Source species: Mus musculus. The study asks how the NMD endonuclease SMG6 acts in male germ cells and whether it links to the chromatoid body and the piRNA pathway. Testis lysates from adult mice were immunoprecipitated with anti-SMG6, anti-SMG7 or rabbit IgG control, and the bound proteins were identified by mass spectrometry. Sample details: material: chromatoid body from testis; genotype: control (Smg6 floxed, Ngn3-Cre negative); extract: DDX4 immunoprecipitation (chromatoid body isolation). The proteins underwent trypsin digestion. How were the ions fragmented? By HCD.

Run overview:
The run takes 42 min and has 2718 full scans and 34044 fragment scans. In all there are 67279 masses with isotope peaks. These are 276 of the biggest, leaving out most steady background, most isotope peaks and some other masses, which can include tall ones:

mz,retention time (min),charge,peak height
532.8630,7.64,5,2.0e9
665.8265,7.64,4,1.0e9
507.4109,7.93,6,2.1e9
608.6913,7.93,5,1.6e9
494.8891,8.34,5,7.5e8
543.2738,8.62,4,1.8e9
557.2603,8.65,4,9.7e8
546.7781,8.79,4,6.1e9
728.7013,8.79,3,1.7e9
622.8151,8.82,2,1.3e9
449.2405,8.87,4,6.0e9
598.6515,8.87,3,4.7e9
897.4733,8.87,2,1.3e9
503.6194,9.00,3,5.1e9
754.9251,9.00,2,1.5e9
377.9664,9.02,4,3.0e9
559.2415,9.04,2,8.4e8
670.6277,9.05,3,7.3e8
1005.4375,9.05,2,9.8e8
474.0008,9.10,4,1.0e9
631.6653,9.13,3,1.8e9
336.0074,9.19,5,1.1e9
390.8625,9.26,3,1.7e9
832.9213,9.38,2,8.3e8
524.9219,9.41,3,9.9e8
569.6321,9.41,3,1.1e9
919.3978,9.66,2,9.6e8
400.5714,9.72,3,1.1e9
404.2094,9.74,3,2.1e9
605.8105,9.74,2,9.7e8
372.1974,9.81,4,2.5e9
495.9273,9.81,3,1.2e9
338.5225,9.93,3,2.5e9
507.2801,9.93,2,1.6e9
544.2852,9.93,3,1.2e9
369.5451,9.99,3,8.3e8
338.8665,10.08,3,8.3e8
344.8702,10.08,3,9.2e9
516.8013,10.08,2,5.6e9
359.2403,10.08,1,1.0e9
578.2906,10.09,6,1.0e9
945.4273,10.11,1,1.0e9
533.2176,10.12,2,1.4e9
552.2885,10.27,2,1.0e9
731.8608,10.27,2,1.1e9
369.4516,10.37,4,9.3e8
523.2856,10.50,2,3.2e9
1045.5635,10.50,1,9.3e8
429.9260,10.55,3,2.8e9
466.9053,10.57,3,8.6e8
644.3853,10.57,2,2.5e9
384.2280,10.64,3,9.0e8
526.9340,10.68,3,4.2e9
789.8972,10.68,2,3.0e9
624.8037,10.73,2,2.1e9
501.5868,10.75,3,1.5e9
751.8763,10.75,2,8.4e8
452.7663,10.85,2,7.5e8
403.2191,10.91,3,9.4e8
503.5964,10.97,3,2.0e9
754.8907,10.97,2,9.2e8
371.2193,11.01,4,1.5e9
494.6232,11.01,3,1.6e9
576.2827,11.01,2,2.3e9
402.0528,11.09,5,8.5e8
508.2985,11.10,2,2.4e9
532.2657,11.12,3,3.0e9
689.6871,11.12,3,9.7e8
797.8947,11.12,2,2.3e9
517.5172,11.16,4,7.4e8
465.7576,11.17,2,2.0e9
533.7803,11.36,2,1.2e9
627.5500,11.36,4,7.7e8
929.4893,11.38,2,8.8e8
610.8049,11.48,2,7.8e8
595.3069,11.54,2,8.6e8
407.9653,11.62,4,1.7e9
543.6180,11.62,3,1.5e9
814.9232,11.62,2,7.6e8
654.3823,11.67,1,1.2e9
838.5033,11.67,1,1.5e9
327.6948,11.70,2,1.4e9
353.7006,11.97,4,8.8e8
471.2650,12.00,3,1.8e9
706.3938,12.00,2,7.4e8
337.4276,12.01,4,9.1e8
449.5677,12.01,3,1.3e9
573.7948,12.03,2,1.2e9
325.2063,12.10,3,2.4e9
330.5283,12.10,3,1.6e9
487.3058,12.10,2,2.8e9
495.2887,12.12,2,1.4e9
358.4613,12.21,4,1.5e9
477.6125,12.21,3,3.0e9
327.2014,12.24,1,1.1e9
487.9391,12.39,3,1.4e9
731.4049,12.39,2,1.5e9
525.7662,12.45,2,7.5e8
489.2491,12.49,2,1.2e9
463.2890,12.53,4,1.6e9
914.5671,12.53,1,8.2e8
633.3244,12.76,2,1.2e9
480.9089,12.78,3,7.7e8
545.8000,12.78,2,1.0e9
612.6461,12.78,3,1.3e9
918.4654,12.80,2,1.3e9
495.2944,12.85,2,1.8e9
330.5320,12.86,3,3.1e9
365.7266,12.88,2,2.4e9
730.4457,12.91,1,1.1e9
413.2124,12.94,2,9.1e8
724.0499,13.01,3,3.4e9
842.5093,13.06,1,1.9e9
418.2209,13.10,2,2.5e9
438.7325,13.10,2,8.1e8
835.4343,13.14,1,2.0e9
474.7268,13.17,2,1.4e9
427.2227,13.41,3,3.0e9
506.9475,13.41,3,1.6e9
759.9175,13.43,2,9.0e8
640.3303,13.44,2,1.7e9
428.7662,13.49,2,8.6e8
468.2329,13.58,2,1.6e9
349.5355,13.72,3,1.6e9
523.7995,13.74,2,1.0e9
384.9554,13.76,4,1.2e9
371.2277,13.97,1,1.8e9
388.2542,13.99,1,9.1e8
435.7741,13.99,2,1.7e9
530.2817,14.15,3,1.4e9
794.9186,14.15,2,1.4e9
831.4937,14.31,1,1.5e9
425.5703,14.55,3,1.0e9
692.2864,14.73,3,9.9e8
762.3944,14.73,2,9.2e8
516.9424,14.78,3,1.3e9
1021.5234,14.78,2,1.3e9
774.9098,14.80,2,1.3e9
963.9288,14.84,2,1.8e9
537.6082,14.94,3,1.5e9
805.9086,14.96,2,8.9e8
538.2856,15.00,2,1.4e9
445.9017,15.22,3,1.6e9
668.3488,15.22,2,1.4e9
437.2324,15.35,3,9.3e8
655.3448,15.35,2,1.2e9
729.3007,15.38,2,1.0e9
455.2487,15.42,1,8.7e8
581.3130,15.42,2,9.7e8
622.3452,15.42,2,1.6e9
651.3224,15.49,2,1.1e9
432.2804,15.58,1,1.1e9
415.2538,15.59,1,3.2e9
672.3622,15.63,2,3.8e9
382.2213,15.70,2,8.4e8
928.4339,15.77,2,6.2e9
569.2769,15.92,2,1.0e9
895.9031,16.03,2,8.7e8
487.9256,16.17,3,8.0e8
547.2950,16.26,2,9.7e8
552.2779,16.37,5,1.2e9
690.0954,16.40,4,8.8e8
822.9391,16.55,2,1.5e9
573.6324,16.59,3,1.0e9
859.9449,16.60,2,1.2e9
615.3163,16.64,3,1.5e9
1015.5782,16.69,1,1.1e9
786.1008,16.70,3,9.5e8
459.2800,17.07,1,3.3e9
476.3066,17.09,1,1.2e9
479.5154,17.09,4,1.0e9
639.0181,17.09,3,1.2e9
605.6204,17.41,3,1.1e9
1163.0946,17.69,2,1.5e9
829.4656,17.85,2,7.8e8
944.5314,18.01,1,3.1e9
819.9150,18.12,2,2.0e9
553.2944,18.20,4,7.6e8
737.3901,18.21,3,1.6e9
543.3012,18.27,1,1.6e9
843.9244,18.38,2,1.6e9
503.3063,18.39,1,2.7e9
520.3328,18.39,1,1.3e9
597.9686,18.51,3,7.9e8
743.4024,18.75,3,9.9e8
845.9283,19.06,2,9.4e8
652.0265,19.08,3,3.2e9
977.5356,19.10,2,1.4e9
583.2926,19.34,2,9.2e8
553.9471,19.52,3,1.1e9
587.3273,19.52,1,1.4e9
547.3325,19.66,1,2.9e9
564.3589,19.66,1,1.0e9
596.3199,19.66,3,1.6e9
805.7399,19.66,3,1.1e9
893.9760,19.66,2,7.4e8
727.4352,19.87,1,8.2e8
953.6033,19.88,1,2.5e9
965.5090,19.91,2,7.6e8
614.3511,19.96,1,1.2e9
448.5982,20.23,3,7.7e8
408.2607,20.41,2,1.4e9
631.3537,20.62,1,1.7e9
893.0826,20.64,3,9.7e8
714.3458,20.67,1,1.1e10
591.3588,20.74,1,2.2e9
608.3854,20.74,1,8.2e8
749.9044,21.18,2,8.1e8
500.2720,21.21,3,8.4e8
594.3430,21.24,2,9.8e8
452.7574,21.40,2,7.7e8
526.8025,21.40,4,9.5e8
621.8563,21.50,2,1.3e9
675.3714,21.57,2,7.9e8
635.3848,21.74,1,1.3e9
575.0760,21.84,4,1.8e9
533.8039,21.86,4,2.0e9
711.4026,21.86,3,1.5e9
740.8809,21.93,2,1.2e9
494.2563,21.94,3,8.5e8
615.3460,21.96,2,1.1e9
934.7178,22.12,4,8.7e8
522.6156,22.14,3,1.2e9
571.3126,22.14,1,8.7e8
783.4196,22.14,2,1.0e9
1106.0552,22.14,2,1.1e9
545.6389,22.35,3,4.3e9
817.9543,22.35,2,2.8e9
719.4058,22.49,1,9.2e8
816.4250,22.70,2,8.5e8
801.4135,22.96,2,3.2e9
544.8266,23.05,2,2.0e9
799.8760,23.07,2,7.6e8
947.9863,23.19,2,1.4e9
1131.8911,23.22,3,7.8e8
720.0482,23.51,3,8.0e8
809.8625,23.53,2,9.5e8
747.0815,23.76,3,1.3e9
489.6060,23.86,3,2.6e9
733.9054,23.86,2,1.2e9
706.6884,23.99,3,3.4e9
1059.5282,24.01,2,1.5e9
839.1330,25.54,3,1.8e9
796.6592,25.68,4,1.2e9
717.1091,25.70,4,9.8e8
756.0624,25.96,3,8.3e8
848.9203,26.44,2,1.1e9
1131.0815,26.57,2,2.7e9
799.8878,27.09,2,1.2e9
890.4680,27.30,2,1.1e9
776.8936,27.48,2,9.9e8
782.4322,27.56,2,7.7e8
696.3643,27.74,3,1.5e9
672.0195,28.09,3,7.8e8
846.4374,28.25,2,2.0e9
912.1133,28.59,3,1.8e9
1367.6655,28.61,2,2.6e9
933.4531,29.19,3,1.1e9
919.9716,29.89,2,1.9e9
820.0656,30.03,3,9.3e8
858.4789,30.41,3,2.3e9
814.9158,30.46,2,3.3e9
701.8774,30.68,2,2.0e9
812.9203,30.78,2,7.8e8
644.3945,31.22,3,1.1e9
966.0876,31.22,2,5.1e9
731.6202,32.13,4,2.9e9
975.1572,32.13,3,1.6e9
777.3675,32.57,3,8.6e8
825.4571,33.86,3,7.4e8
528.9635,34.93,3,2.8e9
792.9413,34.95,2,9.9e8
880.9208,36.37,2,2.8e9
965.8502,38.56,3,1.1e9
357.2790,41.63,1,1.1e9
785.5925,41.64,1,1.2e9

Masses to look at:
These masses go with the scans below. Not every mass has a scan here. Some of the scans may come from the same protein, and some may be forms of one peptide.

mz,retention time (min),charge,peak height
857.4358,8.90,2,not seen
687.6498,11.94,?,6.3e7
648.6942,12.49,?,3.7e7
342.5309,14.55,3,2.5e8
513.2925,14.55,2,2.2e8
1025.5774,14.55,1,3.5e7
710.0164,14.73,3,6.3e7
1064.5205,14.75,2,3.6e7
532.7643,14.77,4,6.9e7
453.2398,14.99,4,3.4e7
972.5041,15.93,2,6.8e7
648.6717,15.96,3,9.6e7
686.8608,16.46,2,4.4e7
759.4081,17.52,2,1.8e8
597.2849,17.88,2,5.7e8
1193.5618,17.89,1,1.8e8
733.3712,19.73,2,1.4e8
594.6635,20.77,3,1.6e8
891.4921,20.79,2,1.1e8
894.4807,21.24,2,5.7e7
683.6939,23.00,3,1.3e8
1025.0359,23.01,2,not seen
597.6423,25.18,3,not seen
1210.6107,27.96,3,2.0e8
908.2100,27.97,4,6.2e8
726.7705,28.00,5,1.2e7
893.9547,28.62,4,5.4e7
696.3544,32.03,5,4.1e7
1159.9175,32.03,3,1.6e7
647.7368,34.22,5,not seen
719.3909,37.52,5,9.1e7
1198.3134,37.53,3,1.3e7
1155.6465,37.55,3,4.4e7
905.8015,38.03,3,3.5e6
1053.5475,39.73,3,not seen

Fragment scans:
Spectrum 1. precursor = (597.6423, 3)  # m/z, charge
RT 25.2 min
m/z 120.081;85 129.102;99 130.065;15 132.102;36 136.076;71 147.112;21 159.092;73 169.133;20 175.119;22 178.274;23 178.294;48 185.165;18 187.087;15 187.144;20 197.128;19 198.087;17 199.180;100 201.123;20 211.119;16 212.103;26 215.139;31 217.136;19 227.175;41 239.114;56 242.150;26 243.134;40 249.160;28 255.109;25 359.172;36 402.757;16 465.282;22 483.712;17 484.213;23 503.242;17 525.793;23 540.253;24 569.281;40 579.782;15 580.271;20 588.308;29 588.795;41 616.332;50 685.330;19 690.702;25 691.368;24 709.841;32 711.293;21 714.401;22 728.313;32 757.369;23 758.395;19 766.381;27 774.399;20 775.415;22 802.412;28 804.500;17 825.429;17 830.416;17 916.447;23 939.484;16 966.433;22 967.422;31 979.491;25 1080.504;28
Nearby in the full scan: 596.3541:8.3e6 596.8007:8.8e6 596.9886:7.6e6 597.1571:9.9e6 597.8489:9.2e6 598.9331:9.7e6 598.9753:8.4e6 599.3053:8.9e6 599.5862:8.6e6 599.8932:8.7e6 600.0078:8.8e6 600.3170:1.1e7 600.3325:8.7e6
Best hit: KSADTLWNMQKDLQL
Confidence in the match: 99%
Peaks accounted for: [(132.102, "y1"), (588.308, "y9^2+"), (503.242, "b5"), (616.332, "b6"), (802.412, "b7"), (916.447, "b8"), (709.841, "b12^2+"), (766.381, "b13^2+"), (830.416, "b14^2+"), (242.150, "y2-H2O"), (243.134, "y2-NH3"), (579.782, "y9-NH3^2+"), (757.369, "b13-H2O^2+"), (159.092, "imm. W")]

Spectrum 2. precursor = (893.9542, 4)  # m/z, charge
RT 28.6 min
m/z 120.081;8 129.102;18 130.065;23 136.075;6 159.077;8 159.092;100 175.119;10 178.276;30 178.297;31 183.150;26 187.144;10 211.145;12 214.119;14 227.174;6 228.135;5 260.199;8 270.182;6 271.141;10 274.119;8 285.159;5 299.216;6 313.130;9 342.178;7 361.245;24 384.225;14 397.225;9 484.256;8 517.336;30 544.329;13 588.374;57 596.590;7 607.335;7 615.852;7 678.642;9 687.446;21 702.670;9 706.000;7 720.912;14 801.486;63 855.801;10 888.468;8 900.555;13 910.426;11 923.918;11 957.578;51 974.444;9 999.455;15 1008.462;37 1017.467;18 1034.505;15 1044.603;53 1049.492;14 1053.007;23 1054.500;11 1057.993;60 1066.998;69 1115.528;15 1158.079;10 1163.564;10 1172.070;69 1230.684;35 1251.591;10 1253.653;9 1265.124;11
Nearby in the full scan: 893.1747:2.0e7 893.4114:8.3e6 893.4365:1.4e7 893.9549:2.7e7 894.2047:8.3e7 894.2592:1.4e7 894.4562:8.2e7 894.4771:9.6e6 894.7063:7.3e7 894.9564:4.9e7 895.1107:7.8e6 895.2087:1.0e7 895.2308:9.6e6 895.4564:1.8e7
Best hit: LGVNPTSCHGWVLGEHGDSSVPIWSGVNVAGVTLK
Confidence in the match: 90%
Peaks accounted for: [(260.199, "y2"), (361.245, "y3"), (517.336, "y5"), (588.374, "y6"), (687.446, "y7"), (801.486, "y8"), (900.555, "y9"), (957.578, "y10"), (1044.603, "y11"), (1230.684, "y12"), (615.852, "y12^2+"), (720.912, "y14^2+"), (270.182, "b3"), (384.225, "b4"), (1251.591, "b12"), (1017.467, "b20^2+"), (678.642, "b20^3+"), (1066.998, "b21^2+"), (1115.528, "b22^2+"), (1172.070, "b23^2+"), (1265.124, "b24^2+"), (129.102, "y1-H2O"), (607.335, "y12-NH3^2+"), (1008.462, "b20-H2O^2+"), (1057.993, "b21-H2O^2+"), (1163.564, "b23-NH3^2+"), (183.150, "int PI-CO"), (211.145, "int PI"), (214.119, "int VN"), (228.135, "int VAG"), (271.141, "int GVN"), (274.119, "int WS"), (285.159, "int NVA"), (342.178, "int NVAG"), (397.225, "int PIW"), (484.256, "int PIWS"), (159.092, "imm. W")]

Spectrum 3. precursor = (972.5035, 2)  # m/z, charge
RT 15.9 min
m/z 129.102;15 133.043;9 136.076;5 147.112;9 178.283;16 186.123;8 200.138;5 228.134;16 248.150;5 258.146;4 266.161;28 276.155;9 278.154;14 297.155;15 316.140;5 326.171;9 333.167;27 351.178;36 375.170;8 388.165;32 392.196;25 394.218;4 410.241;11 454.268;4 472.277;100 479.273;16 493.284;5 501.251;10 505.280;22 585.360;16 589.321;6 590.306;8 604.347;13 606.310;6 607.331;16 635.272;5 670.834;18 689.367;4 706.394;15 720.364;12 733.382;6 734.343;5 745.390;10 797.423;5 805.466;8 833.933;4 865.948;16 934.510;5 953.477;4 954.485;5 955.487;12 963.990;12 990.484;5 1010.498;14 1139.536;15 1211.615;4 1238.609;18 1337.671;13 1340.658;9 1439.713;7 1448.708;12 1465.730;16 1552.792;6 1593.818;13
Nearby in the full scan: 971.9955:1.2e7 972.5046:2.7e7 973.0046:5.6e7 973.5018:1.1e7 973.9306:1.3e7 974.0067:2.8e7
Best hit: NVHKQVVEGGYEVLNMK
Confidence in the match: 99%
Peaks accounted for: [(147.112, "y1"), (278.154, "y2"), (392.196, "y3"), (505.280, "y4"), (604.347, "y5"), (733.382, "y6"), (953.477, "y8"), (1010.498, "y9"), (1139.536, "y10"), (1238.609, "y11"), (1337.671, "y12"), (1465.730, "y13"), (1593.818, "y14"), (797.423, "y14^2+"), (865.948, "y15^2+"), (351.178, "b3"), (479.273, "b4"), (607.331, "b5"), (706.394, "b6"), (805.466, "b7"), (934.510, "b8"), (1211.615, "b11"), (606.310, "b11^2+"), (1340.658, "b12"), (670.834, "b12^2+"), (1439.713, "b13"), (720.364, "b13^2+"), (1552.792, "b14"), (833.933, "b15^2+"), (129.102, "y1-H2O"), (375.170, "y3-NH3"), (1448.708, "y13-NH3"), (333.167, "b3-H2O"), (589.321, "b5-H2O"), (590.306, "b5-NH3"), (689.367, "b6-NH3"), (186.123, "a2"), (963.990, "precursor-NH3^2+"), (200.138, "int QV-CO"), (228.134, "int QV"), (266.161, "int HK"), (394.218, "int HKQ"), (493.284, "int VHKQ"), (136.076, "imm. Y")]

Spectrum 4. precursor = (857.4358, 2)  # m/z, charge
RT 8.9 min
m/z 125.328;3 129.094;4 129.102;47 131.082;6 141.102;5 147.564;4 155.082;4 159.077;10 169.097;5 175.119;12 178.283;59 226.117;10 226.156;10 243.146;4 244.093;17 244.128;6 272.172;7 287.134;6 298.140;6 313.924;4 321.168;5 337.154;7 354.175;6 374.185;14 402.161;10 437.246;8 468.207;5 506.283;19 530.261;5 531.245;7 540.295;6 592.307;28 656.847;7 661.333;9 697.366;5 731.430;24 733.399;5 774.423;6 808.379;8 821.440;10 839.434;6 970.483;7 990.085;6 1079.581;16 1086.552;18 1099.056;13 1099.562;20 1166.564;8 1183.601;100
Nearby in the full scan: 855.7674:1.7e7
Best hit: SAQDKPPSQLSSQPSR with an M+1 precursor
Confidence in the match: 98%
Peaks accounted for: [(175.119, "y1"), (661.333, "y6"), (1086.552, "y10"), (1183.601, "y11"), (592.307, "y11^2+"), (159.077, "b2"), (287.134, "b3"), (402.161, "b4"), (530.261, "b5"), (131.082, "a2")]

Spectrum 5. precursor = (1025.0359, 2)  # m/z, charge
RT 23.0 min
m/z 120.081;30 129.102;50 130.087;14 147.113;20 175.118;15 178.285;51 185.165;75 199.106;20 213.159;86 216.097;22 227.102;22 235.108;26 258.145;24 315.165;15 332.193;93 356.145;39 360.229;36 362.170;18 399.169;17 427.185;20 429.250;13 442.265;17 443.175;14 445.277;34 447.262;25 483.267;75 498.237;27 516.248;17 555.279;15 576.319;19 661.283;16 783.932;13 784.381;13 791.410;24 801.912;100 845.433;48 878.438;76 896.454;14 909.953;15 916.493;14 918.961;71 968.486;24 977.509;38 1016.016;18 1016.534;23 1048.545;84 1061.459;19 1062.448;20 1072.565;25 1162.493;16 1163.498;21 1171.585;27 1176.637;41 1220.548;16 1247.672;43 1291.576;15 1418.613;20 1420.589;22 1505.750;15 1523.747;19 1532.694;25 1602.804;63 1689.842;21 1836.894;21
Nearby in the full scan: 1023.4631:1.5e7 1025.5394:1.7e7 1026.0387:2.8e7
Best hit: IVFSPEEAKAVSSQMIGQK
Confidence in the match: 99%
Peaks accounted for: [(147.113, "y1"), (332.193, "y3"), (445.277, "y4"), (576.319, "y5"), (791.410, "y7"), (878.438, "y8"), (977.509, "y9"), (1048.545, "y10"), (1176.637, "y11"), (1247.672, "y12"), (1505.750, "y14"), (1602.804, "y15"), (801.912, "y15^2+"), (1689.842, "y16"), (845.433, "y16^2+"), (1836.894, "y17"), (918.961, "y17^2+"), (968.486, "y18^2+"), (213.159, "b2"), (360.229, "b3"), (447.262, "b4"), (1072.565, "b10"), (129.102, "y1-H2O"), (130.087, "y1-NH3"), (258.145, "y2-NH3"), (315.165, "y3-NH3"), (909.953, "y17-H2O^2+"), (429.250, "b4-H2O"), (784.381, "b7-H2O"), (185.165, "a2"), (1016.534, "precursor-NH3^2+"), (216.097, "int SQ"), (227.102, "int PE"), (235.108, "int FS"), (356.145, "int PEE"), (427.185, "int PEEA"), (443.175, "int SPEE"), (555.279, "int PEEAK"), (120.081, "imm. F")]
Apparently also in the isolation window: TPMSVLQQTGGSMMDGPGPR, 2+, precursor 1023.97. Ions: y1 175.118, b2 199.106, y5 483.267, b5 516.248, y12 1162.493, y14 1418.613

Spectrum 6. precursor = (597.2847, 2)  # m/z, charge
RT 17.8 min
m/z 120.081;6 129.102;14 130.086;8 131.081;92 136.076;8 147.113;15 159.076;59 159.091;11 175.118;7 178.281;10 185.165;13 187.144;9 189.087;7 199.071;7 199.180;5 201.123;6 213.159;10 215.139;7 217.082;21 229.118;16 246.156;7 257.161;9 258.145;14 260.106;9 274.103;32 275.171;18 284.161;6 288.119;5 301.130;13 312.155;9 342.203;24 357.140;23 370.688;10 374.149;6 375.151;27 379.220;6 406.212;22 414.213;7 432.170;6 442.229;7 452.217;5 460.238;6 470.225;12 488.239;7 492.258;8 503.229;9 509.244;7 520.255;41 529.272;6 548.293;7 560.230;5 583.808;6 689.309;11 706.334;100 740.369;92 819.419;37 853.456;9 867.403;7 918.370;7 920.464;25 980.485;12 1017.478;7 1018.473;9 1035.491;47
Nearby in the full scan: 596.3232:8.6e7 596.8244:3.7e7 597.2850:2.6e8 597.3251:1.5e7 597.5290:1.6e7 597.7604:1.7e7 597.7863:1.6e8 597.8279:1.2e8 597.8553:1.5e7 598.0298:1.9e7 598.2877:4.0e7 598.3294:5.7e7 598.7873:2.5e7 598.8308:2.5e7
Best hit: SADTLWNMQK
Confidence in the match: 99%
Peaks accounted for: [(147.113, "y1"), (275.171, "y2"), (406.212, "y3"), (520.255, "y4"), (706.334, "y5"), (819.419, "y6"), (920.464, "y7"), (1035.491, "y8"), (159.076, "b2"), (274.103, "b3"), (375.151, "b4"), (488.239, "b5"), (129.102, "y1-H2O"), (130.086, "y1-NH3"), (257.161, "y2-H2O"), (258.145, "y2-NH3"), (503.229, "y4-NH3"), (689.309, "y5-NH3"), (1017.478, "y8-H2O"), (1018.473, "y8-NH3"), (509.244, "y8-H2O^2+"), (357.140, "b4-H2O"), (470.225, "b5-H2O"), (131.081, "a2"), (460.238, "a5"), (187.144, "int TL-CO"), (189.087, "int DT-CO"), (199.071, "int DT-H2O"), (215.139, "int TL"), (217.082, "int DT"), (260.106, "int MQ"), (288.119, "int ADT"), (301.130, "int WN"), (374.149, "int NMQ"), (414.213, "int LWN"), (432.170, "int WNM"), (560.230, "int WNMQ"), (159.091, "imm. W")]
Apparently also in the isolation window: IDIIPNPQER, 2+, precursor 597.83. Ions: y1 175.118, b2 229.118, b3 342.203, y4 529.272, y6 740.369, y7 853.456

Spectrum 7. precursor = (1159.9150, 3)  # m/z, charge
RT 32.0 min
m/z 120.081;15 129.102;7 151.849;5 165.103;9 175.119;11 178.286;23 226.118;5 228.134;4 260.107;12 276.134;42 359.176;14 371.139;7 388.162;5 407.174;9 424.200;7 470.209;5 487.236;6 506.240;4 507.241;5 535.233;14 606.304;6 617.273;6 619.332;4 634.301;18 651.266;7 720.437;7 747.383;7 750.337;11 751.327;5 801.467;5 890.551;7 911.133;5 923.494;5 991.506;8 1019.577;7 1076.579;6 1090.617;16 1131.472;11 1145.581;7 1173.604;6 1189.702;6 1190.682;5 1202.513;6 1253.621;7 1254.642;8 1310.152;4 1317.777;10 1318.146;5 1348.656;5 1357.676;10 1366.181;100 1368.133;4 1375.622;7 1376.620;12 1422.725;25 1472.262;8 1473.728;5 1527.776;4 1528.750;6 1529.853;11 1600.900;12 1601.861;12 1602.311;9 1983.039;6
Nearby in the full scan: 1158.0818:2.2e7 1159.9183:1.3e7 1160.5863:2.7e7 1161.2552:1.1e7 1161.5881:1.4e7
Best hit: FQMQVLPQC(cam)GHAVHEDAPDKVAEAVATFLIR
Confidence in the match: 99%
Peaks accounted for: [(175.119, "y1"), (720.437, "y6"), (890.551, "y8"), (1019.577, "y9"), (1090.617, "y10"), (1189.702, "y11"), (1317.777, "y12"), (1529.853, "y14"), (1600.900, "y15"), (991.506, "y18^2+"), (1076.579, "y20^2+"), (1173.604, "y22^2+"), (1253.621, "y23^2+"), (1366.181, "y25^2+"), (1422.725, "y26^2+"), (1472.262, "y27^2+"), (276.134, "b2"), (407.174, "b3"), (535.233, "b4"), (634.301, "b5"), (747.383, "b6"), (1357.676, "y25-NH3^2+"), (1527.776, "y28-NH3^2+"), (617.273, "b5-NH3"), (606.304, "a5"), (226.118, "int PQ"), (228.134, "int QV"), (260.107, "int QM"), (359.176, "int MQV"), (388.162, "int QMQ"), (651.266, "int PQC(cam)GHA"), (120.081, "imm. F")]

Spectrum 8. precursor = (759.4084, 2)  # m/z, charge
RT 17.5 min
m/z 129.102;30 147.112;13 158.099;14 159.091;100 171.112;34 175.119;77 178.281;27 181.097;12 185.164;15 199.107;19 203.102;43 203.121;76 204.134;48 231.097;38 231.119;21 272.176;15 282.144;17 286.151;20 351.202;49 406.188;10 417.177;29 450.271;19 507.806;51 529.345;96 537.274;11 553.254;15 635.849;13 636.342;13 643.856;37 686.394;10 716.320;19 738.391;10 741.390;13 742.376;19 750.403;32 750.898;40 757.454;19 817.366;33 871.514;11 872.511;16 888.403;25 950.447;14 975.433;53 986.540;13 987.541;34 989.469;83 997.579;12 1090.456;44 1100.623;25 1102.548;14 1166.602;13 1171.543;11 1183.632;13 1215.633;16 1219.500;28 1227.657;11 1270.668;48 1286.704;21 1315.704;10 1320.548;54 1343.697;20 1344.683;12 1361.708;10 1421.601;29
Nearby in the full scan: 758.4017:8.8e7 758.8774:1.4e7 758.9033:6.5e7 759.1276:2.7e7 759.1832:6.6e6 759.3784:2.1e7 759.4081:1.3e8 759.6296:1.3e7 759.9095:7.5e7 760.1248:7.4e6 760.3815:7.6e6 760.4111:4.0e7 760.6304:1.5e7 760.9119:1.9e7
Best hit: MVSGETRLDLLQR
Confidence in the match: 99%
Peaks accounted for: [(175.119, "y1"), (529.345, "y4"), (757.454, "y6"), (507.806, "y8^2+"), (231.119, "b2"), (989.469, "b9"), (1102.548, "b10"), (1215.633, "b11"), (1343.697, "b12"), (286.151, "y2-NH3"), (997.579, "y8-NH3"), (1183.632, "y10-NH3"), (1270.668, "y11-NH3"), (203.121, "a2"), (1315.704, "a12"), (750.403, "precursor-H2O^2+"), (750.898, "precursor-NH3^2+")]

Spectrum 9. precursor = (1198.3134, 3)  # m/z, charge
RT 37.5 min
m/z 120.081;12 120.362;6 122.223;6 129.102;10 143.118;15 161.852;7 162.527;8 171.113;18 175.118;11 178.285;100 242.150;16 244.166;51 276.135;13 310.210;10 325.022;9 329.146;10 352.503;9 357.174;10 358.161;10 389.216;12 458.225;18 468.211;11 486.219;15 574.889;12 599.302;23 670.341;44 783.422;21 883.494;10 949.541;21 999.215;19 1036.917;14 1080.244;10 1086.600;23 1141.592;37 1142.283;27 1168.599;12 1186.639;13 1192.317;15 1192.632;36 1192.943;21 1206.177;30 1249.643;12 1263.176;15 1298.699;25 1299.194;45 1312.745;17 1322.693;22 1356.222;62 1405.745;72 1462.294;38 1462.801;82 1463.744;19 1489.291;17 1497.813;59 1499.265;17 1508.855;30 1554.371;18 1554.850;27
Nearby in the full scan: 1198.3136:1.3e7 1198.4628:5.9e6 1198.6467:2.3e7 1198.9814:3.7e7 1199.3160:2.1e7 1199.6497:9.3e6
Best hit: GLADELALVDADTNKLRGEALDLLHGSLFLSTPK
Confidence in the match: 90%
Peaks accounted for: [(244.166, "y2"), (949.541, "y9"), (1086.600, "y10"), (1312.745, "y12"), (1263.176, "y23^2+"), (1298.699, "y24^2+"), (1356.222, "y25^2+"), (1405.745, "y26^2+"), (1462.294, "y27^2+"), (1497.813, "y28^2+"), (1554.371, "y29^2+"), (171.113, "b2"), (242.150, "b3"), (357.174, "b4"), (486.219, "b5"), (599.302, "b6"), (670.341, "b7"), (783.422, "b8"), (1322.693, "b25^2+"), (129.102, "y1-H2O"), (1489.291, "y28-NH3^2+"), (468.211, "b5-H2O"), (143.118, "a2"), (458.225, "a5"), (1192.317, "precursor-H2O^3+"), (1192.632, "precursor-NH3^3+"), (358.161, "int DEL"), (120.081, "imm. F"), (1299.194, "y24^2+ M+1"), (1462.801, "y27^2+ M+1")]

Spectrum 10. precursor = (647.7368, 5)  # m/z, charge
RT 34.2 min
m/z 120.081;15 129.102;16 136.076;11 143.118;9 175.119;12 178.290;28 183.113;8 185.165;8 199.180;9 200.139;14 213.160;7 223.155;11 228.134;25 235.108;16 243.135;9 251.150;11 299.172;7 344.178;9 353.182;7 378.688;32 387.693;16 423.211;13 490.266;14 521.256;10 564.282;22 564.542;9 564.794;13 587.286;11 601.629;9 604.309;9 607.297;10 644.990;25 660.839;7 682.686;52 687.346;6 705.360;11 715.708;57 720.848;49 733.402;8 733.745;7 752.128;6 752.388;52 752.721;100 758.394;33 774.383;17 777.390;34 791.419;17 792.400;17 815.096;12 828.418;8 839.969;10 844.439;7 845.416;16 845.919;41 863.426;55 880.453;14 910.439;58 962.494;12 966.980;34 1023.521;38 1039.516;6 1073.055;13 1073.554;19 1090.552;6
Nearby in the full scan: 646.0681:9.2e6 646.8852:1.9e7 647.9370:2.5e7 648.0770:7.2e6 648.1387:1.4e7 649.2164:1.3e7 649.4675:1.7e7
Best hit: KFDVNTSAVQVLIEHIGNLDRAYEFAER
Confidence in the match: 99%
Peaks accounted for: [(175.119, "y1"), (521.256, "y8^2+"), (720.848, "y12^2+"), (777.390, "y13^2+"), (845.919, "y14^2+"), (564.282, "y14^3+"), (910.439, "y15^2+"), (607.297, "y15^3+"), (966.980, "y16^2+"), (644.990, "y16^3+"), (1023.521, "y17^2+"), (682.686, "y17^3+"), (1073.055, "y18^2+"), (715.708, "y18^3+"), (758.394, "y19^3+"), (791.419, "y20^3+"), (815.096, "y21^3+"), (490.266, "b4"), (604.309, "b5"), (705.360, "b6"), (353.182, "b6^2+"), (863.426, "b8"), (962.494, "b9"), (1090.552, "b10"), (587.286, "b5-NH3"), (687.346, "b6-H2O"), (344.178, "b6-H2O^2+"), (774.383, "b7-H2O"), (387.693, "b7-H2O^2+"), (845.416, "b8-H2O"), (423.211, "b8-H2O^2+"), (185.165, "int VL-CO"), (200.139, "int VQ-CO"), (213.160, "int VL"), (223.155, "int HI-CO"), (228.134, "int VQ"), (235.108, "int AY"), (243.135, "int IE"), (251.150, "int HI"), (299.172, "int AVQ"), (120.081, "imm. F"), (136.076, "imm. Y"), (1073.554, "y18^2+ M+1")]

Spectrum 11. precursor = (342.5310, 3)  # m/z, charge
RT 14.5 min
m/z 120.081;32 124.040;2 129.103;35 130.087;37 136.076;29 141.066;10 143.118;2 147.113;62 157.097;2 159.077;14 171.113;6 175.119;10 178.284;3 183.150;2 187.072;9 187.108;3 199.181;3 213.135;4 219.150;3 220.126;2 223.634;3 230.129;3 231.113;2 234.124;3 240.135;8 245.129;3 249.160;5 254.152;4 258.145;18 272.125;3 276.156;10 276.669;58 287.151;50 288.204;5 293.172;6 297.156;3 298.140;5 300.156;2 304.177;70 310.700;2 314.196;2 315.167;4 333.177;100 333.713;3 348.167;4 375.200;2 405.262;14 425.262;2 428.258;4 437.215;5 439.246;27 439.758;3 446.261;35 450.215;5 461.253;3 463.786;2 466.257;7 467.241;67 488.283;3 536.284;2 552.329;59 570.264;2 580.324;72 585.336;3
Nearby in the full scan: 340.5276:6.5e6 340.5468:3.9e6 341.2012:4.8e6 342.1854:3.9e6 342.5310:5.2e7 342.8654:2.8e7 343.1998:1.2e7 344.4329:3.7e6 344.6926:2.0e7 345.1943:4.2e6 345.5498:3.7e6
Best hit: FRYLIGEK
Confidence in the match: 99%
Peaks accounted for: [(147.113, "y1"), (276.156, "y2"), (333.177, "y3"), (446.261, "y4"), (223.634, "y4^2+"), (439.758, "y7^2+"), (304.177, "b2"), (467.241, "b3"), (234.124, "b3^2+"), (580.324, "b4"), (129.103, "y1-H2O"), (130.087, "y1-NH3"), (258.145, "y2-H2O"), (315.167, "y3-H2O"), (287.151, "b2-NH3"), (450.215, "b3-NH3"), (439.246, "a3"), (552.329, "a4"), (143.118, "int IG-CO"), (159.077, "int GE-CO"), (171.113, "int IG"), (187.072, "int GE"), (300.156, "int IGE"), (120.081, "imm. F"), (136.076, "imm. Y")]

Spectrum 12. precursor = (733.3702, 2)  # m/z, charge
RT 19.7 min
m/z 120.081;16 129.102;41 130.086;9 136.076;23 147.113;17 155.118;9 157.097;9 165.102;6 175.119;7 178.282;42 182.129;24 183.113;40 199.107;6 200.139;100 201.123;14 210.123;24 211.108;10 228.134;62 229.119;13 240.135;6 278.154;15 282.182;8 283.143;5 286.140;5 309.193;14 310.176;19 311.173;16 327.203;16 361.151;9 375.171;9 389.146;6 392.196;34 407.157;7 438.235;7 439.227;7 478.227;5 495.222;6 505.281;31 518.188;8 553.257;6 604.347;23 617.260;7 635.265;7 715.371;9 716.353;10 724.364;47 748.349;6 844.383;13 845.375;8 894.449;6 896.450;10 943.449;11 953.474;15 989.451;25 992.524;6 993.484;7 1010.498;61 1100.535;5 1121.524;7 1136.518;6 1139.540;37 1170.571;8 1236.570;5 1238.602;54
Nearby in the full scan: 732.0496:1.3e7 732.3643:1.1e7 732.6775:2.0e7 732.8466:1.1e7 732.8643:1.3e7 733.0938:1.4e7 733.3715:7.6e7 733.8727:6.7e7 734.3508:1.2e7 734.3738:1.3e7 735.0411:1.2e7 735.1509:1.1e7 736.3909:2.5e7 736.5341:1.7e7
Against scan 3, the neutral mass is about 478.27 Da lighter. The peaks in common include scan 3's y2, y3, y4, y5, y8, y9, y10 and y11. Shifted by that mass: that scan's b6 to 228.134 (b2 here), b7 to 327.203 (b3 here).
Best hit: QVVEGGYEVLNMK
Confidence in the match: 99%
Peaks accounted for: [(147.113, "y1"), (278.154, "y2"), (392.196, "y3"), (505.281, "y4"), (604.347, "y5"), (896.450, "y7"), (953.474, "y8"), (1010.498, "y9"), (1139.540, "y10"), (1238.602, "y11"), (228.134, "b2"), (327.203, "b3"), (129.102, "y1-H2O"), (130.086, "y1-NH3"), (375.171, "y3-NH3"), (1121.524, "y10-H2O"), (210.123, "b2-H2O"), (211.108, "b2-NH3"), (309.193, "b3-H2O"), (310.176, "b3-NH3"), (438.235, "b4-H2O"), (553.257, "b6-NH3"), (844.383, "b8-H2O"), (845.375, "b8-NH3"), (943.449, "b9-H2O"), (1170.571, "b11-H2O"), (200.139, "a2"), (724.364, "precursor-H2O^2+"), (201.123, "int VE-CO"), (229.119, "int VE"), (286.140, "int VEG"), (407.157, "int EGGY"), (136.076, "imm. Y")]

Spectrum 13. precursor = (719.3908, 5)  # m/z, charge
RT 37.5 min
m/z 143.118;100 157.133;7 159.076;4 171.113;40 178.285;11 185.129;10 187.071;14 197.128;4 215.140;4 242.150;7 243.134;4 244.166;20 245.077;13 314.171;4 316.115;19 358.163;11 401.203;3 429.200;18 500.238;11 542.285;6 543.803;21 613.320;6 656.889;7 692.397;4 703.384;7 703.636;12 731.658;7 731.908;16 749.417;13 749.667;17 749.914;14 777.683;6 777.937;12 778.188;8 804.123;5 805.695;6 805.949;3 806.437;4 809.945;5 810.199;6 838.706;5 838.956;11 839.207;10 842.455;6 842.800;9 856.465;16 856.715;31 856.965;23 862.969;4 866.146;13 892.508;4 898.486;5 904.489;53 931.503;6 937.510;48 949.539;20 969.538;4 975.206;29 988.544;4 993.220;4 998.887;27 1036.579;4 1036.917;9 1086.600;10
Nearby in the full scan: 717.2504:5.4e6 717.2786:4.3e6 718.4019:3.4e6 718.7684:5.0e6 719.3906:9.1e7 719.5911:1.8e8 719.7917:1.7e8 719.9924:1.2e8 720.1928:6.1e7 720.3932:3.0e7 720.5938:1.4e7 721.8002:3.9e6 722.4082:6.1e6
The same neutral mass as scan 9, in a different charge state and at about the same time. Recurring here: scan 9's b2, b3, y2, y9 and y10.
Best hit: GLADELALVDADTNKLRGEALDLLHGSLFLSTPK
Confidence in the match: 99%
Peaks accounted for: [(244.166, "y2"), (692.397, "y6"), (892.508, "y8"), (949.539, "y9"), (1086.600, "y10"), (543.803, "y10^2+"), (656.889, "y12^2+"), (804.123, "y22^3+"), (866.146, "y24^3+"), (904.489, "y25^3+"), (937.510, "y26^3+"), (975.206, "y27^3+"), (998.887, "y28^3+"), (1036.579, "y29^3+"), (171.113, "b2"), (242.150, "b3"), (898.486, "b17^2+"), (143.118, "a2"), (157.133, "int LA-CO"), (159.076, "int AD-CO"), (185.129, "int LA"), (187.071, "int AD"), (215.140, "int EL-CO"), (243.134, "int EL"), (245.077, "int DE"), (314.171, "int ELA"), (316.115, "int ADE"), (358.163, "int DEL"), (429.200, "int LADE"), (1036.917, "y29^3+ M+1")]

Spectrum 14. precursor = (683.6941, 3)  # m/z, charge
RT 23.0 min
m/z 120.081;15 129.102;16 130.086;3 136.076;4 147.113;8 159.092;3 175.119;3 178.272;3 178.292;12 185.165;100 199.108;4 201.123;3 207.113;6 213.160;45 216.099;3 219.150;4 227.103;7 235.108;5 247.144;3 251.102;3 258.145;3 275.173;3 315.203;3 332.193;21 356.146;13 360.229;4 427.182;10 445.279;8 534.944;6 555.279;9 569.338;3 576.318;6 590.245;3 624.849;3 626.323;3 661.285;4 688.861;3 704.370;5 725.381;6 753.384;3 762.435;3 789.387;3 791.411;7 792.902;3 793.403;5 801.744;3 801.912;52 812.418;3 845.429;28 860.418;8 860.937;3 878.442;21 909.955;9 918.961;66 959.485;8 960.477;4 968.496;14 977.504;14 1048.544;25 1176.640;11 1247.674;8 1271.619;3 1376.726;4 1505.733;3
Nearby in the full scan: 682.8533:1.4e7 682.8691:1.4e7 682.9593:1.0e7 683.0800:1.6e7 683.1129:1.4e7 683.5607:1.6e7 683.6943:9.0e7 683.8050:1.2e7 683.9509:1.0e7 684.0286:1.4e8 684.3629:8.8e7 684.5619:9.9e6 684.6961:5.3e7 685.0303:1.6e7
The same neutral mass as scan 5, in a different charge state and at about the same time. Shared peaks include that scan's y9, y10, y11, y12, y15^2+, y16^2+, y17^2+ and y18^2+.
Best hit: IVFSPEEAKAVSSQMIGQK
Confidence in the match: 99%
Peaks accounted for: [(147.113, "y1"), (275.173, "y2"), (332.193, "y3"), (445.279, "y4"), (576.318, "y5"), (704.370, "y6"), (791.411, "y7"), (878.442, "y8"), (977.504, "y9"), (1048.544, "y10"), (1176.640, "y11"), (1247.674, "y12"), (1376.726, "y13"), (688.861, "y13^2+"), (753.384, "y14^2+"), (801.912, "y15^2+"), (845.429, "y16^2+"), (918.961, "y17^2+"), (968.496, "y18^2+"), (213.160, "b2"), (360.229, "b3"), (129.102, "y1-H2O"), (130.086, "y1-NH3"), (258.145, "y2-NH3"), (960.477, "y9-NH3"), (792.902, "y15-H2O^2+"), (793.403, "y15-NH3^2+"), (909.955, "y17-H2O^2+"), (185.165, "a2"), (199.108, "int PE-CO"), (207.113, "int FS-CO"), (216.099, "int SQ"), (219.150, "int VF-CO"), (227.103, "int PE"), (235.108, "int FS"), (247.144, "int VF"), (356.146, "int PEE"), (427.182, "int PEEA"), (555.279, "int PEEAK"), (120.081, "imm. F")]

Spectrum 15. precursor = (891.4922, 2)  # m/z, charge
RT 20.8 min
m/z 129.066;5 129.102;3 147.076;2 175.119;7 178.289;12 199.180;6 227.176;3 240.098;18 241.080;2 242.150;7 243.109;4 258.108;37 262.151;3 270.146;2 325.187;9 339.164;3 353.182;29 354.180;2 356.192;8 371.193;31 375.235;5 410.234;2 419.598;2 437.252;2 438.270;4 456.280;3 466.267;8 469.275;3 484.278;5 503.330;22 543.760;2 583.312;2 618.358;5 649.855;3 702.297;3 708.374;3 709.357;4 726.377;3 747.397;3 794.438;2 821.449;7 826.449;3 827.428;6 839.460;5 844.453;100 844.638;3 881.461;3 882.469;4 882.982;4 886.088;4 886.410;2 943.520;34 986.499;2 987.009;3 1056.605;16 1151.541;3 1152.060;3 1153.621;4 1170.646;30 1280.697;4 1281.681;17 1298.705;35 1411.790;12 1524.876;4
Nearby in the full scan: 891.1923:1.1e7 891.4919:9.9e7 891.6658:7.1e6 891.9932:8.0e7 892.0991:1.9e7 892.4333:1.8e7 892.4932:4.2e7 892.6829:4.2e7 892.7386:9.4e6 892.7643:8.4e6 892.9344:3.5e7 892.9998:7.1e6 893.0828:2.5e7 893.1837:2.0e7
Best hit: EQLIQNLVPEDKLSR
Confidence in the match: 99%
Peaks accounted for: [(175.119, "y1"), (262.151, "y2"), (375.235, "y3"), (503.330, "y4"), (618.358, "y5"), (747.397, "y6"), (844.453, "y7"), (943.520, "y8"), (1056.605, "y9"), (1170.646, "y10"), (1298.705, "y11"), (649.855, "y11^2+"), (1411.790, "y12"), (1524.876, "y13"), (258.108, "b2"), (371.193, "b3"), (484.278, "b4"), (726.377, "b6"), (839.460, "b7"), (826.449, "y7-H2O"), (827.428, "y7-NH3"), (1153.621, "y10-NH3"), (1280.697, "y11-H2O"), (1281.681, "y11-NH3"), (240.098, "b2-H2O"), (241.080, "b2-NH3"), (353.182, "b3-H2O"), (466.267, "b4-H2O"), (708.374, "b6-H2O"), (709.357, "b6-NH3"), (821.449, "b7-H2O"), (456.280, "a4"), (882.982, "precursor-NH3^2+"), (199.180, "int LI-CO"), (227.176, "int LI"), (242.150, "int QL"), (243.109, "int QN"), (356.192, "int IQN"), (469.275, "int LIQN"), (583.312, "int PEDKL")]

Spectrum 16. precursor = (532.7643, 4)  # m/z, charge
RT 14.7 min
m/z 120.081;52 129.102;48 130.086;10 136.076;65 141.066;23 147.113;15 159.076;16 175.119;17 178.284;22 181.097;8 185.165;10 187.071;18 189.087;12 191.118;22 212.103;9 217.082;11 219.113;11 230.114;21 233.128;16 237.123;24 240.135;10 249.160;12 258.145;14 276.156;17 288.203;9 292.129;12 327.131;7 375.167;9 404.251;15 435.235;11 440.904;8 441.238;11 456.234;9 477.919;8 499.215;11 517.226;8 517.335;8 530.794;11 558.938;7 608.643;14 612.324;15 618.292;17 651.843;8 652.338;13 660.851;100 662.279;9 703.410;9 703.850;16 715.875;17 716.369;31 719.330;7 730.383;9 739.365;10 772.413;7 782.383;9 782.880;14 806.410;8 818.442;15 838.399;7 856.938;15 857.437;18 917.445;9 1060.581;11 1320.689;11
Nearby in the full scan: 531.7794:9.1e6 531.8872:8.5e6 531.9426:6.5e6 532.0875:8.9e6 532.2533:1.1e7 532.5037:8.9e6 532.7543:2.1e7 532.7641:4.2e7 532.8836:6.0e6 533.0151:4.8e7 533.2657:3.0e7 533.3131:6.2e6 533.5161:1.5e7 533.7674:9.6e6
Best hit: ADTQTYQPYNKDWIKEK
Confidence in the match: 99%
Peaks accounted for: [(147.113, "y1"), (276.156, "y2"), (404.251, "y3"), (517.335, "y4"), (703.410, "y5"), (818.442, "y6"), (1060.581, "y8"), (530.794, "y8^2+"), (612.324, "y9^2+"), (1320.689, "y10"), (660.851, "y10^2+"), (440.904, "y10^3+"), (806.410, "y12^2+"), (856.938, "y13^2+"), (187.071, "b2"), (517.226, "b5"), (129.102, "y1-H2O"), (130.086, "y1-NH3"), (258.145, "y2-H2O"), (651.843, "y10-H2O^2+"), (652.338, "y10-NH3^2+"), (715.875, "y11-H2O^2+"), (716.369, "y11-NH3^2+"), (499.215, "b5-H2O"), (662.279, "b6-H2O"), (159.076, "a2"), (189.087, "int DT-CO"), (212.103, "int TQ-H2O"), (217.082, "int DT"), (230.114, "int TQ"), (292.129, "int YQ"), (375.167, "int PYN"), (618.292, "int PYNKD"), (136.076, "imm. Y"), (441.238, "y10^3+ M+1"), (857.437, "y13^2+ M+1")]

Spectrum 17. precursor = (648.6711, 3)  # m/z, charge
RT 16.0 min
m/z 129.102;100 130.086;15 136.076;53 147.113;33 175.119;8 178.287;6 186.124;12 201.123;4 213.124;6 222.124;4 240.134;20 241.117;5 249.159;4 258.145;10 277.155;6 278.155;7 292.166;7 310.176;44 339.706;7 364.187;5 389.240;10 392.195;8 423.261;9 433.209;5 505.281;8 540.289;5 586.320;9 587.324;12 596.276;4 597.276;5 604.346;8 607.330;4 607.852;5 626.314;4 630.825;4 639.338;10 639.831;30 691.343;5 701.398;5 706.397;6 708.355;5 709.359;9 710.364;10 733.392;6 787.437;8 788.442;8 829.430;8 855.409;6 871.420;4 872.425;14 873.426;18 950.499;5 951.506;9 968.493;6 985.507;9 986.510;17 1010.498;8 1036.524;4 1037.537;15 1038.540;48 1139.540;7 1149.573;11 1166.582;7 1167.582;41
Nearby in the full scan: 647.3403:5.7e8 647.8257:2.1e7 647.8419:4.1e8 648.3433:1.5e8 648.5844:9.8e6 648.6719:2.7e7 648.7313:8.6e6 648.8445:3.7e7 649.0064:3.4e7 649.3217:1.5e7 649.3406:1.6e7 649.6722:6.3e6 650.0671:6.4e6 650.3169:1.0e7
The same neutral mass as scan 3, at another charge and at about the same time. The peaks in common include that scan's y1, y2, y3, y4, y5, y6, y9 and y10.
Best hit: NVHKQVVEGGYEVLNMK
Confidence in the match: 99%
Peaks accounted for: [(147.113, "y1"), (278.155, "y2"), (392.195, "y3"), (505.281, "y4"), (604.346, "y5"), (733.392, "y6"), (1010.498, "y9"), (1139.540, "y10"), (607.330, "b5"), (706.397, "b6"), (129.102, "y1-H2O"), (130.086, "y1-NH3"), (587.324, "y5-NH3"), (788.442, "b7-NH3"), (186.124, "a2"), (136.076, "imm. Y")]

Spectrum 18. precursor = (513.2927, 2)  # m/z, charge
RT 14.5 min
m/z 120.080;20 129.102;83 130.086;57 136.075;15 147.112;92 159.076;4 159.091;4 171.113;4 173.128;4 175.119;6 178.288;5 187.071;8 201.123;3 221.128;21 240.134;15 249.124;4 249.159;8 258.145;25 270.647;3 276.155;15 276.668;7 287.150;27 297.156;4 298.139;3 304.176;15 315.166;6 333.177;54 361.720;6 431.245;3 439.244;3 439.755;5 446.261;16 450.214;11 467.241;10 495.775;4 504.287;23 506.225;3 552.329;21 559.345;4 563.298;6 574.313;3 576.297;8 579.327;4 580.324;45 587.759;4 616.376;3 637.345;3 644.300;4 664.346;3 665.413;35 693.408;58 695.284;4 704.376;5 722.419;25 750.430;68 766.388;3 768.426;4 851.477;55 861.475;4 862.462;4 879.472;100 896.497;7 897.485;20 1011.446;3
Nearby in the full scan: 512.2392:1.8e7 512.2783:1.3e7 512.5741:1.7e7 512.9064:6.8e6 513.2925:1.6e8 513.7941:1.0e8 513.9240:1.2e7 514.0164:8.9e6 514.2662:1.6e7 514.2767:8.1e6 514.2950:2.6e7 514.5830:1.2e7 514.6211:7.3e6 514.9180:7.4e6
Same neutral mass as scan 11, at another charge and at about the same time. Recurring here: that scan's b2, b3, b4, y1, y2, y3, y4 and y7^2+.
Best hit: FRYLIGEK
Confidence in the match: 99%
Peaks accounted for: [(147.112, "y1"), (276.155, "y2"), (333.177, "y3"), (446.261, "y4"), (559.345, "y5"), (439.755, "y7^2+"), (304.176, "b2"), (467.241, "b3"), (580.324, "b4"), (693.408, "b5"), (750.430, "b6"), (879.472, "b7"), (129.102, "y1-H2O"), (130.086, "y1-NH3"), (258.145, "y2-H2O"), (315.166, "y3-H2O"), (431.245, "y7-NH3^2+"), (287.150, "b2-NH3"), (450.214, "b3-NH3"), (563.298, "b4-NH3"), (439.244, "a3"), (552.329, "a4"), (665.413, "a5"), (851.477, "a7"), (504.287, "precursor-H2O^2+"), (159.076, "int GE-CO"), (171.113, "int IG"), (187.071, "int GE"), (120.080, "imm. F"), (136.075, "imm. Y")]

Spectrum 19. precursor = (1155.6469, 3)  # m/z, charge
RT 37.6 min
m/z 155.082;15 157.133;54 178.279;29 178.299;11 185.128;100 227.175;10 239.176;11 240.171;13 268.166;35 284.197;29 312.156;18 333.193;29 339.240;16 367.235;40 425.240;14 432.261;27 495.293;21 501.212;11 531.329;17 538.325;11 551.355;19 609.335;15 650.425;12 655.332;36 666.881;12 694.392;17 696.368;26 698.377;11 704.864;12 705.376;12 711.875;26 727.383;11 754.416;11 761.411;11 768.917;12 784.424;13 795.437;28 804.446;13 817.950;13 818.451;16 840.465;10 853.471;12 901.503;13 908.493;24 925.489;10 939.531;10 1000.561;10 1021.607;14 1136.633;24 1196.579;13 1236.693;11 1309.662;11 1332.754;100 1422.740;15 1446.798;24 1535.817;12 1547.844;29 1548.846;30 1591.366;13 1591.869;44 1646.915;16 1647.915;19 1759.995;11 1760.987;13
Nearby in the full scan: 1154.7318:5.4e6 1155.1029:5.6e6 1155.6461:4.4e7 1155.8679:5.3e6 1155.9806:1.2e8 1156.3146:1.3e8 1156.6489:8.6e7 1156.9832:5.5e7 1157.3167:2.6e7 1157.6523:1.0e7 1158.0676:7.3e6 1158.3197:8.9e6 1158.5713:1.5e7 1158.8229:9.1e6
Best hit: AIVPGIVQNSPDC(cam)KIIIVTNPVDILTYVVWK
Confidence in the match: 99%
Peaks accounted for: [(333.193, "y2"), (432.261, "y3"), (531.329, "y4"), (694.392, "y5"), (795.437, "y6"), (1021.607, "y8"), (1136.633, "y9"), (1332.754, "y11"), (666.881, "y11^2+"), (1446.798, "y12"), (1547.844, "y13"), (1646.915, "y14"), (1759.995, "y15"), (1591.366, "y28^2+"), (185.128, "b2"), (284.197, "b3"), (551.355, "b6"), (650.425, "b7"), (853.471, "b16^2+"), (901.503, "b17-NH3^2+"), (157.133, "a2"), (155.082, "int PG"), (227.175, "int II"), (268.166, "int PGI"), (312.156, "int PVD"), (367.235, "int IVPG"), (425.240, "int PVDI"), (495.293, "int PGIVQ"), (501.212, "int PDC(cam)K"), (538.325, "int PVDIL"), (609.335, "int PGIVQN"), (727.383, "int PDC(cam)KII"), (1548.846, "y13 M+1"), (1591.869, "y28^2+ M+1"), (1647.915, "y14 M+1"), (1760.987, "y15 M+1")]

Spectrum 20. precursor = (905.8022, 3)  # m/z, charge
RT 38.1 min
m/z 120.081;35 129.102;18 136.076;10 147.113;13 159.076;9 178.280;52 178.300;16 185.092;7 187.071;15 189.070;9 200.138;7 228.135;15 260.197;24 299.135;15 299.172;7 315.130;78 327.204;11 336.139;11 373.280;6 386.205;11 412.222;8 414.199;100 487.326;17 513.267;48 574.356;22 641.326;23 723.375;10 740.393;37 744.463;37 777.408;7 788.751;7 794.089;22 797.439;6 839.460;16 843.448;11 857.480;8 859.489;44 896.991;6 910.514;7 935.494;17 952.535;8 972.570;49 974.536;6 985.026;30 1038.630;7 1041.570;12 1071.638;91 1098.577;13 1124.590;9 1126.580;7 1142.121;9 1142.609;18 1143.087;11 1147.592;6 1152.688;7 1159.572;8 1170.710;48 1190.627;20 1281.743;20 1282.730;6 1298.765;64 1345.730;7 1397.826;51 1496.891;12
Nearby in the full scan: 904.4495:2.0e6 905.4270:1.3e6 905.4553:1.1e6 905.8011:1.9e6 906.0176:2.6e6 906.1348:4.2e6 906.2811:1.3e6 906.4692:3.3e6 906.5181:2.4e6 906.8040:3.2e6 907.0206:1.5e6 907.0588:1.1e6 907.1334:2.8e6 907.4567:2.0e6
Best hit: MGFPSNIVDSAAENMIKLYNLFLK
Confidence in the match: 90%
Peaks accounted for: [(147.113, "y1"), (260.197, "y2"), (1038.630, "y8"), (935.494, "y16^2+"), (985.026, "y17^2+"), (1041.570, "y18^2+"), (1190.627, "y21^2+"), (794.089, "y21^3+"), (189.070, "b2"), (336.139, "b3"), (129.102, "y1-H2O"), (120.081, "imm. F"), (136.076, "imm. Y")]

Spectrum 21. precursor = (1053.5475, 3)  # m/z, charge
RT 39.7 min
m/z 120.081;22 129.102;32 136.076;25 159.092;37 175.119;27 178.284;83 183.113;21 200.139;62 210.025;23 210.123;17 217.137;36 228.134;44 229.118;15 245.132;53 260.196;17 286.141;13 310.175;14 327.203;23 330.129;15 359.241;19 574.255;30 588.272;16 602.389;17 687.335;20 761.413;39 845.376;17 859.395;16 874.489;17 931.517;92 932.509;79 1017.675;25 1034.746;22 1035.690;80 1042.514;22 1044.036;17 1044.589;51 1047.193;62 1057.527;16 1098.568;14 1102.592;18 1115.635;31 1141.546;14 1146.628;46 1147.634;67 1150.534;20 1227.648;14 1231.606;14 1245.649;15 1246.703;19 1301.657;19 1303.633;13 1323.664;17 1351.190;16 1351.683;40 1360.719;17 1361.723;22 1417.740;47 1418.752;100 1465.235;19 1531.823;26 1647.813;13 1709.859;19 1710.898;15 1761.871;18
Best hit: QVVEGGYEVLNMKGYTSWAIGLSVTDLAR with an M+2 precursor
Confidence in the match: 90%
Peaks accounted for: [(175.119, "y1"), (359.241, "y3"), (761.413, "y7"), (874.489, "y8"), (931.517, "y9"), (1044.589, "y10"), (1115.635, "y11"), (1709.859, "y16"), (1098.568, "y20^2+"), (1351.190, "y25^2+"), (1465.235, "y27^2+"), (228.134, "b2"), (327.203, "b3"), (210.123, "b2-H2O"), (310.175, "b3-NH3"), (845.376, "b8-NH3"), (1057.527, "b10-NH3"), (200.139, "a2"), (1047.193, "precursor-NH3^3+"), (286.141, "int VEG"), (136.076, "imm. Y"), (159.092, "imm. W"), (1351.683, "y25^2+ M+1")]

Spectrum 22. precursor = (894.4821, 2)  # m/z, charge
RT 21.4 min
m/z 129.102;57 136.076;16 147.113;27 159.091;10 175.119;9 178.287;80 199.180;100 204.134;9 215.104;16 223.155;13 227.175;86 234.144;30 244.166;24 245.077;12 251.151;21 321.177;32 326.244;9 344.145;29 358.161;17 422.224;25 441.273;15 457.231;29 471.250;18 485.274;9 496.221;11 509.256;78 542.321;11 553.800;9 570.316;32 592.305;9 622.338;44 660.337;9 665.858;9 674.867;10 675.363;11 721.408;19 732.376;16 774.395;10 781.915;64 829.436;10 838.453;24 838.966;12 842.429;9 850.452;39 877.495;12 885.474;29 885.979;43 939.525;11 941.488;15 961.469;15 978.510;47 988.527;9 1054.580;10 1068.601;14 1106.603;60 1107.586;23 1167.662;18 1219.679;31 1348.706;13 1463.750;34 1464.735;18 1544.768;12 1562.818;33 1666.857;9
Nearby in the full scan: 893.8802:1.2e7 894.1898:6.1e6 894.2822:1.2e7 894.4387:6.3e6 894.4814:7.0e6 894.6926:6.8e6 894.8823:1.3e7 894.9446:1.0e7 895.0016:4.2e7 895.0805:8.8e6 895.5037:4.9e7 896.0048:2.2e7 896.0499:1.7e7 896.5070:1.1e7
Best hit: not identified
Several fragments fit a peptide of similar m/z: IIVDELKQEVISTSSK, 2+, precursor 895.00. Ions: y1 147.113, b2 227.175, y2 234.144, y3 321.177, b3 326.244, y4 422.224, b4 441.273, y5 509.256, b5 570.316, y6 622.338, y7 721.408, y8 850.452, y9 978.510, y10 1106.603, b10 1167.662, y13 1463.750, y14 1562.818

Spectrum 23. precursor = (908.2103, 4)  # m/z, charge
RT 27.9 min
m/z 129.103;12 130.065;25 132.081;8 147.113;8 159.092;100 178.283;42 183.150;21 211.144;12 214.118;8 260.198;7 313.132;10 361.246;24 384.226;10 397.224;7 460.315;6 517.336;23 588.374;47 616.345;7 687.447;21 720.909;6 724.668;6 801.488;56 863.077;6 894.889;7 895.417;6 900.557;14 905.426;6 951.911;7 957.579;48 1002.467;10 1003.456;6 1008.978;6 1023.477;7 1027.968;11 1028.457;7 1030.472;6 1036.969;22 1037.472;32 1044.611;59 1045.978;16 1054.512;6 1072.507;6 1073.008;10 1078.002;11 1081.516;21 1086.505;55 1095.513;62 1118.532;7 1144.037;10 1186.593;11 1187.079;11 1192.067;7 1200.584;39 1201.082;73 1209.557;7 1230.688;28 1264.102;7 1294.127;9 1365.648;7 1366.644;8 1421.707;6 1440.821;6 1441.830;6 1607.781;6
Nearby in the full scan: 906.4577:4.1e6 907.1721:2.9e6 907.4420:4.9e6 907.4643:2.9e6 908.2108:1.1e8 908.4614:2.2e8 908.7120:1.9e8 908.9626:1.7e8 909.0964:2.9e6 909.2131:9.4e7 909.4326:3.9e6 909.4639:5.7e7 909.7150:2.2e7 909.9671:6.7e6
Relative to scan 2, this peptide measures about 57.02 Da heavier. The peaks in common include scan 2's y6, y7, y8, y9, y10, y11, y12 and y14^2+. Moved by the same mass, divided by the ion's charge: that scan's b20^2+ to 1045.978, b21^2+ to 1095.513, b22^2+ to 1144.037, b23^2+ to 1200.584.
Best hit: LGVNPTSC(cam)HGWVLGEHGDSSVPIWSGVNVAGVTLK
Confidence in the match: 99%
Peaks accounted for: [(147.113, "y1"), (260.198, "y2"), (361.246, "y3"), (460.315, "y4"), (517.336, "y5"), (588.374, "y6"), (687.447, "y7"), (801.488, "y8"), (900.557, "y9"), (957.579, "y10"), (1044.611, "y11"), (1230.688, "y12"), (1440.821, "y14"), (720.909, "y14^2+"), (384.226, "b4"), (1023.477, "b10"), (1209.557, "b11"), (1421.707, "b13"), (1607.781, "b15"), (1002.467, "b19^2+"), (1045.978, "b20^2+"), (1095.513, "b21^2+"), (1144.037, "b22^2+"), (1200.584, "b23^2+"), (1365.648, "b26^2+"), (129.103, "y1-H2O"), (1036.969, "b20-H2O^2+"), (1037.472, "b20-NH3^2+"), (1086.505, "b21-H2O^2+"), (1192.067, "b23-NH3^2+"), (183.150, "int PI-CO"), (211.144, "int PI"), (214.118, "int VN"), (397.224, "int PIW"), (159.092, "imm. W"), (1201.082, "b23^2+ M+1"), (1441.830, "y14 M+1")]

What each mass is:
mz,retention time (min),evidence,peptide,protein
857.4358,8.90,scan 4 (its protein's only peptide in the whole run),SAQDKPPSQLSSQPSR with an M+1 precursor,Trim80 (rests on one peptide)
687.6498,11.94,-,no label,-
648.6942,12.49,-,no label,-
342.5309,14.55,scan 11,FRYLIGEK,Ldhc
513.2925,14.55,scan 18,FRYLIGEK,Ldhc
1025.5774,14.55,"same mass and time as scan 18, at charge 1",FRYLIGEK,Ldhc
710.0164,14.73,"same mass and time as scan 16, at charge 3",ADTQTYQPYNKDWIKEK,Erh
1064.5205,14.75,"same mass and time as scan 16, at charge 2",ADTQTYQPYNKDWIKEK,Erh
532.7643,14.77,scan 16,ADTQTYQPYNKDWIKEK,Erh
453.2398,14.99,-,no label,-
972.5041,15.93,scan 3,NVHKQVVEGGYEVLNMK,Ldhc
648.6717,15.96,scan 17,NVHKQVVEGGYEVLNMK,Ldhc
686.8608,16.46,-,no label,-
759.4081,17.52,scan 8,MVSGETRLDLLQR,Ldhc
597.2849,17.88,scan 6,SADTLWNMQK,Ldhc
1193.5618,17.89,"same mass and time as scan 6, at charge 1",SADTLWNMQK,Ldhc
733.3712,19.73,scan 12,QVVEGGYEVLNMK,Ldhc
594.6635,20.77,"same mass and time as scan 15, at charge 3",EQLIQNLVPEDKLSR,Ldhc
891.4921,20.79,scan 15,EQLIQNLVPEDKLSR,Ldhc
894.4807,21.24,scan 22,no label,-
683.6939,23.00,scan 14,IVFSPEEAKAVSSQMIGQK,Sucla2
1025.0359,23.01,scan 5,IVFSPEEAKAVSSQMIGQK,Sucla2
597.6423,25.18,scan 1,KSADTLWNMQKDLQL,Ldhc
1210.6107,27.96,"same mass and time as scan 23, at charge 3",LGVNPTSC(cam)HGWVLGEHGDSSVPIWSGVNVAGVTLK,Ldhc
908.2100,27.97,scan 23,LGVNPTSC(cam)HGWVLGEHGDSSVPIWSGVNVAGVTLK,Ldhc
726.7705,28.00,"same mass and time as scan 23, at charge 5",LGVNPTSC(cam)HGWVLGEHGDSSVPIWSGVNVAGVTLK,Ldhc
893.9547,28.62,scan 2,LGVNPTSCHGWVLGEHGDSSVPIWSGVNVAGVTLK,Ldhc
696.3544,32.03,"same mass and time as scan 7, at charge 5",FQMQVLPQC(cam)GHAVHEDAPDKVAEAVATFLIR,Ppme1
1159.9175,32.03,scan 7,FQMQVLPQC(cam)GHAVHEDAPDKVAEAVATFLIR,Ppme1
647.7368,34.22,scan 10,KFDVNTSAVQVLIEHIGNLDRAYEFAER,Cltc
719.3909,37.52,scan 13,GLADELALVDADTNKLRGEALDLLHGSLFLSTPK,Ldhc
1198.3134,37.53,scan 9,GLADELALVDADTNKLRGEALDLLHGSLFLSTPK,Ldhc
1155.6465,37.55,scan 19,AIVPGIVQNSPDC(cam)KIIIVTNPVDILTYVVWK,Ldhc
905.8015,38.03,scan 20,MGFPSNIVDSAAENMIKLYNLFLK,Sucla2
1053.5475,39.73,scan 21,QVVEGGYEVLNMKGYTSWAIGLSVTDLAR with an M+2 precursor,Ldhc

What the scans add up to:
- Scans 1, 2, 3, 6, 8, 9, 11, 12, 13, 15, 17, 18, 19, 21 and 23: 11 peptides of L-lactate dehydrogenase C chain (Ldhc, P00342). These scans cover residues 6-20, 43-76, 100-112, 119-149, 170-212, 229-261 and 318-332 of its 332 residues.
- Scans 5, 14 and 20: 2 peptides of Succinate--CoA ligase [ADP-forming] subunit beta, mitochondrial (Sucla2, Q9Z2I9). These scans cover residues 121-139 and 226-249 of its 463 residues.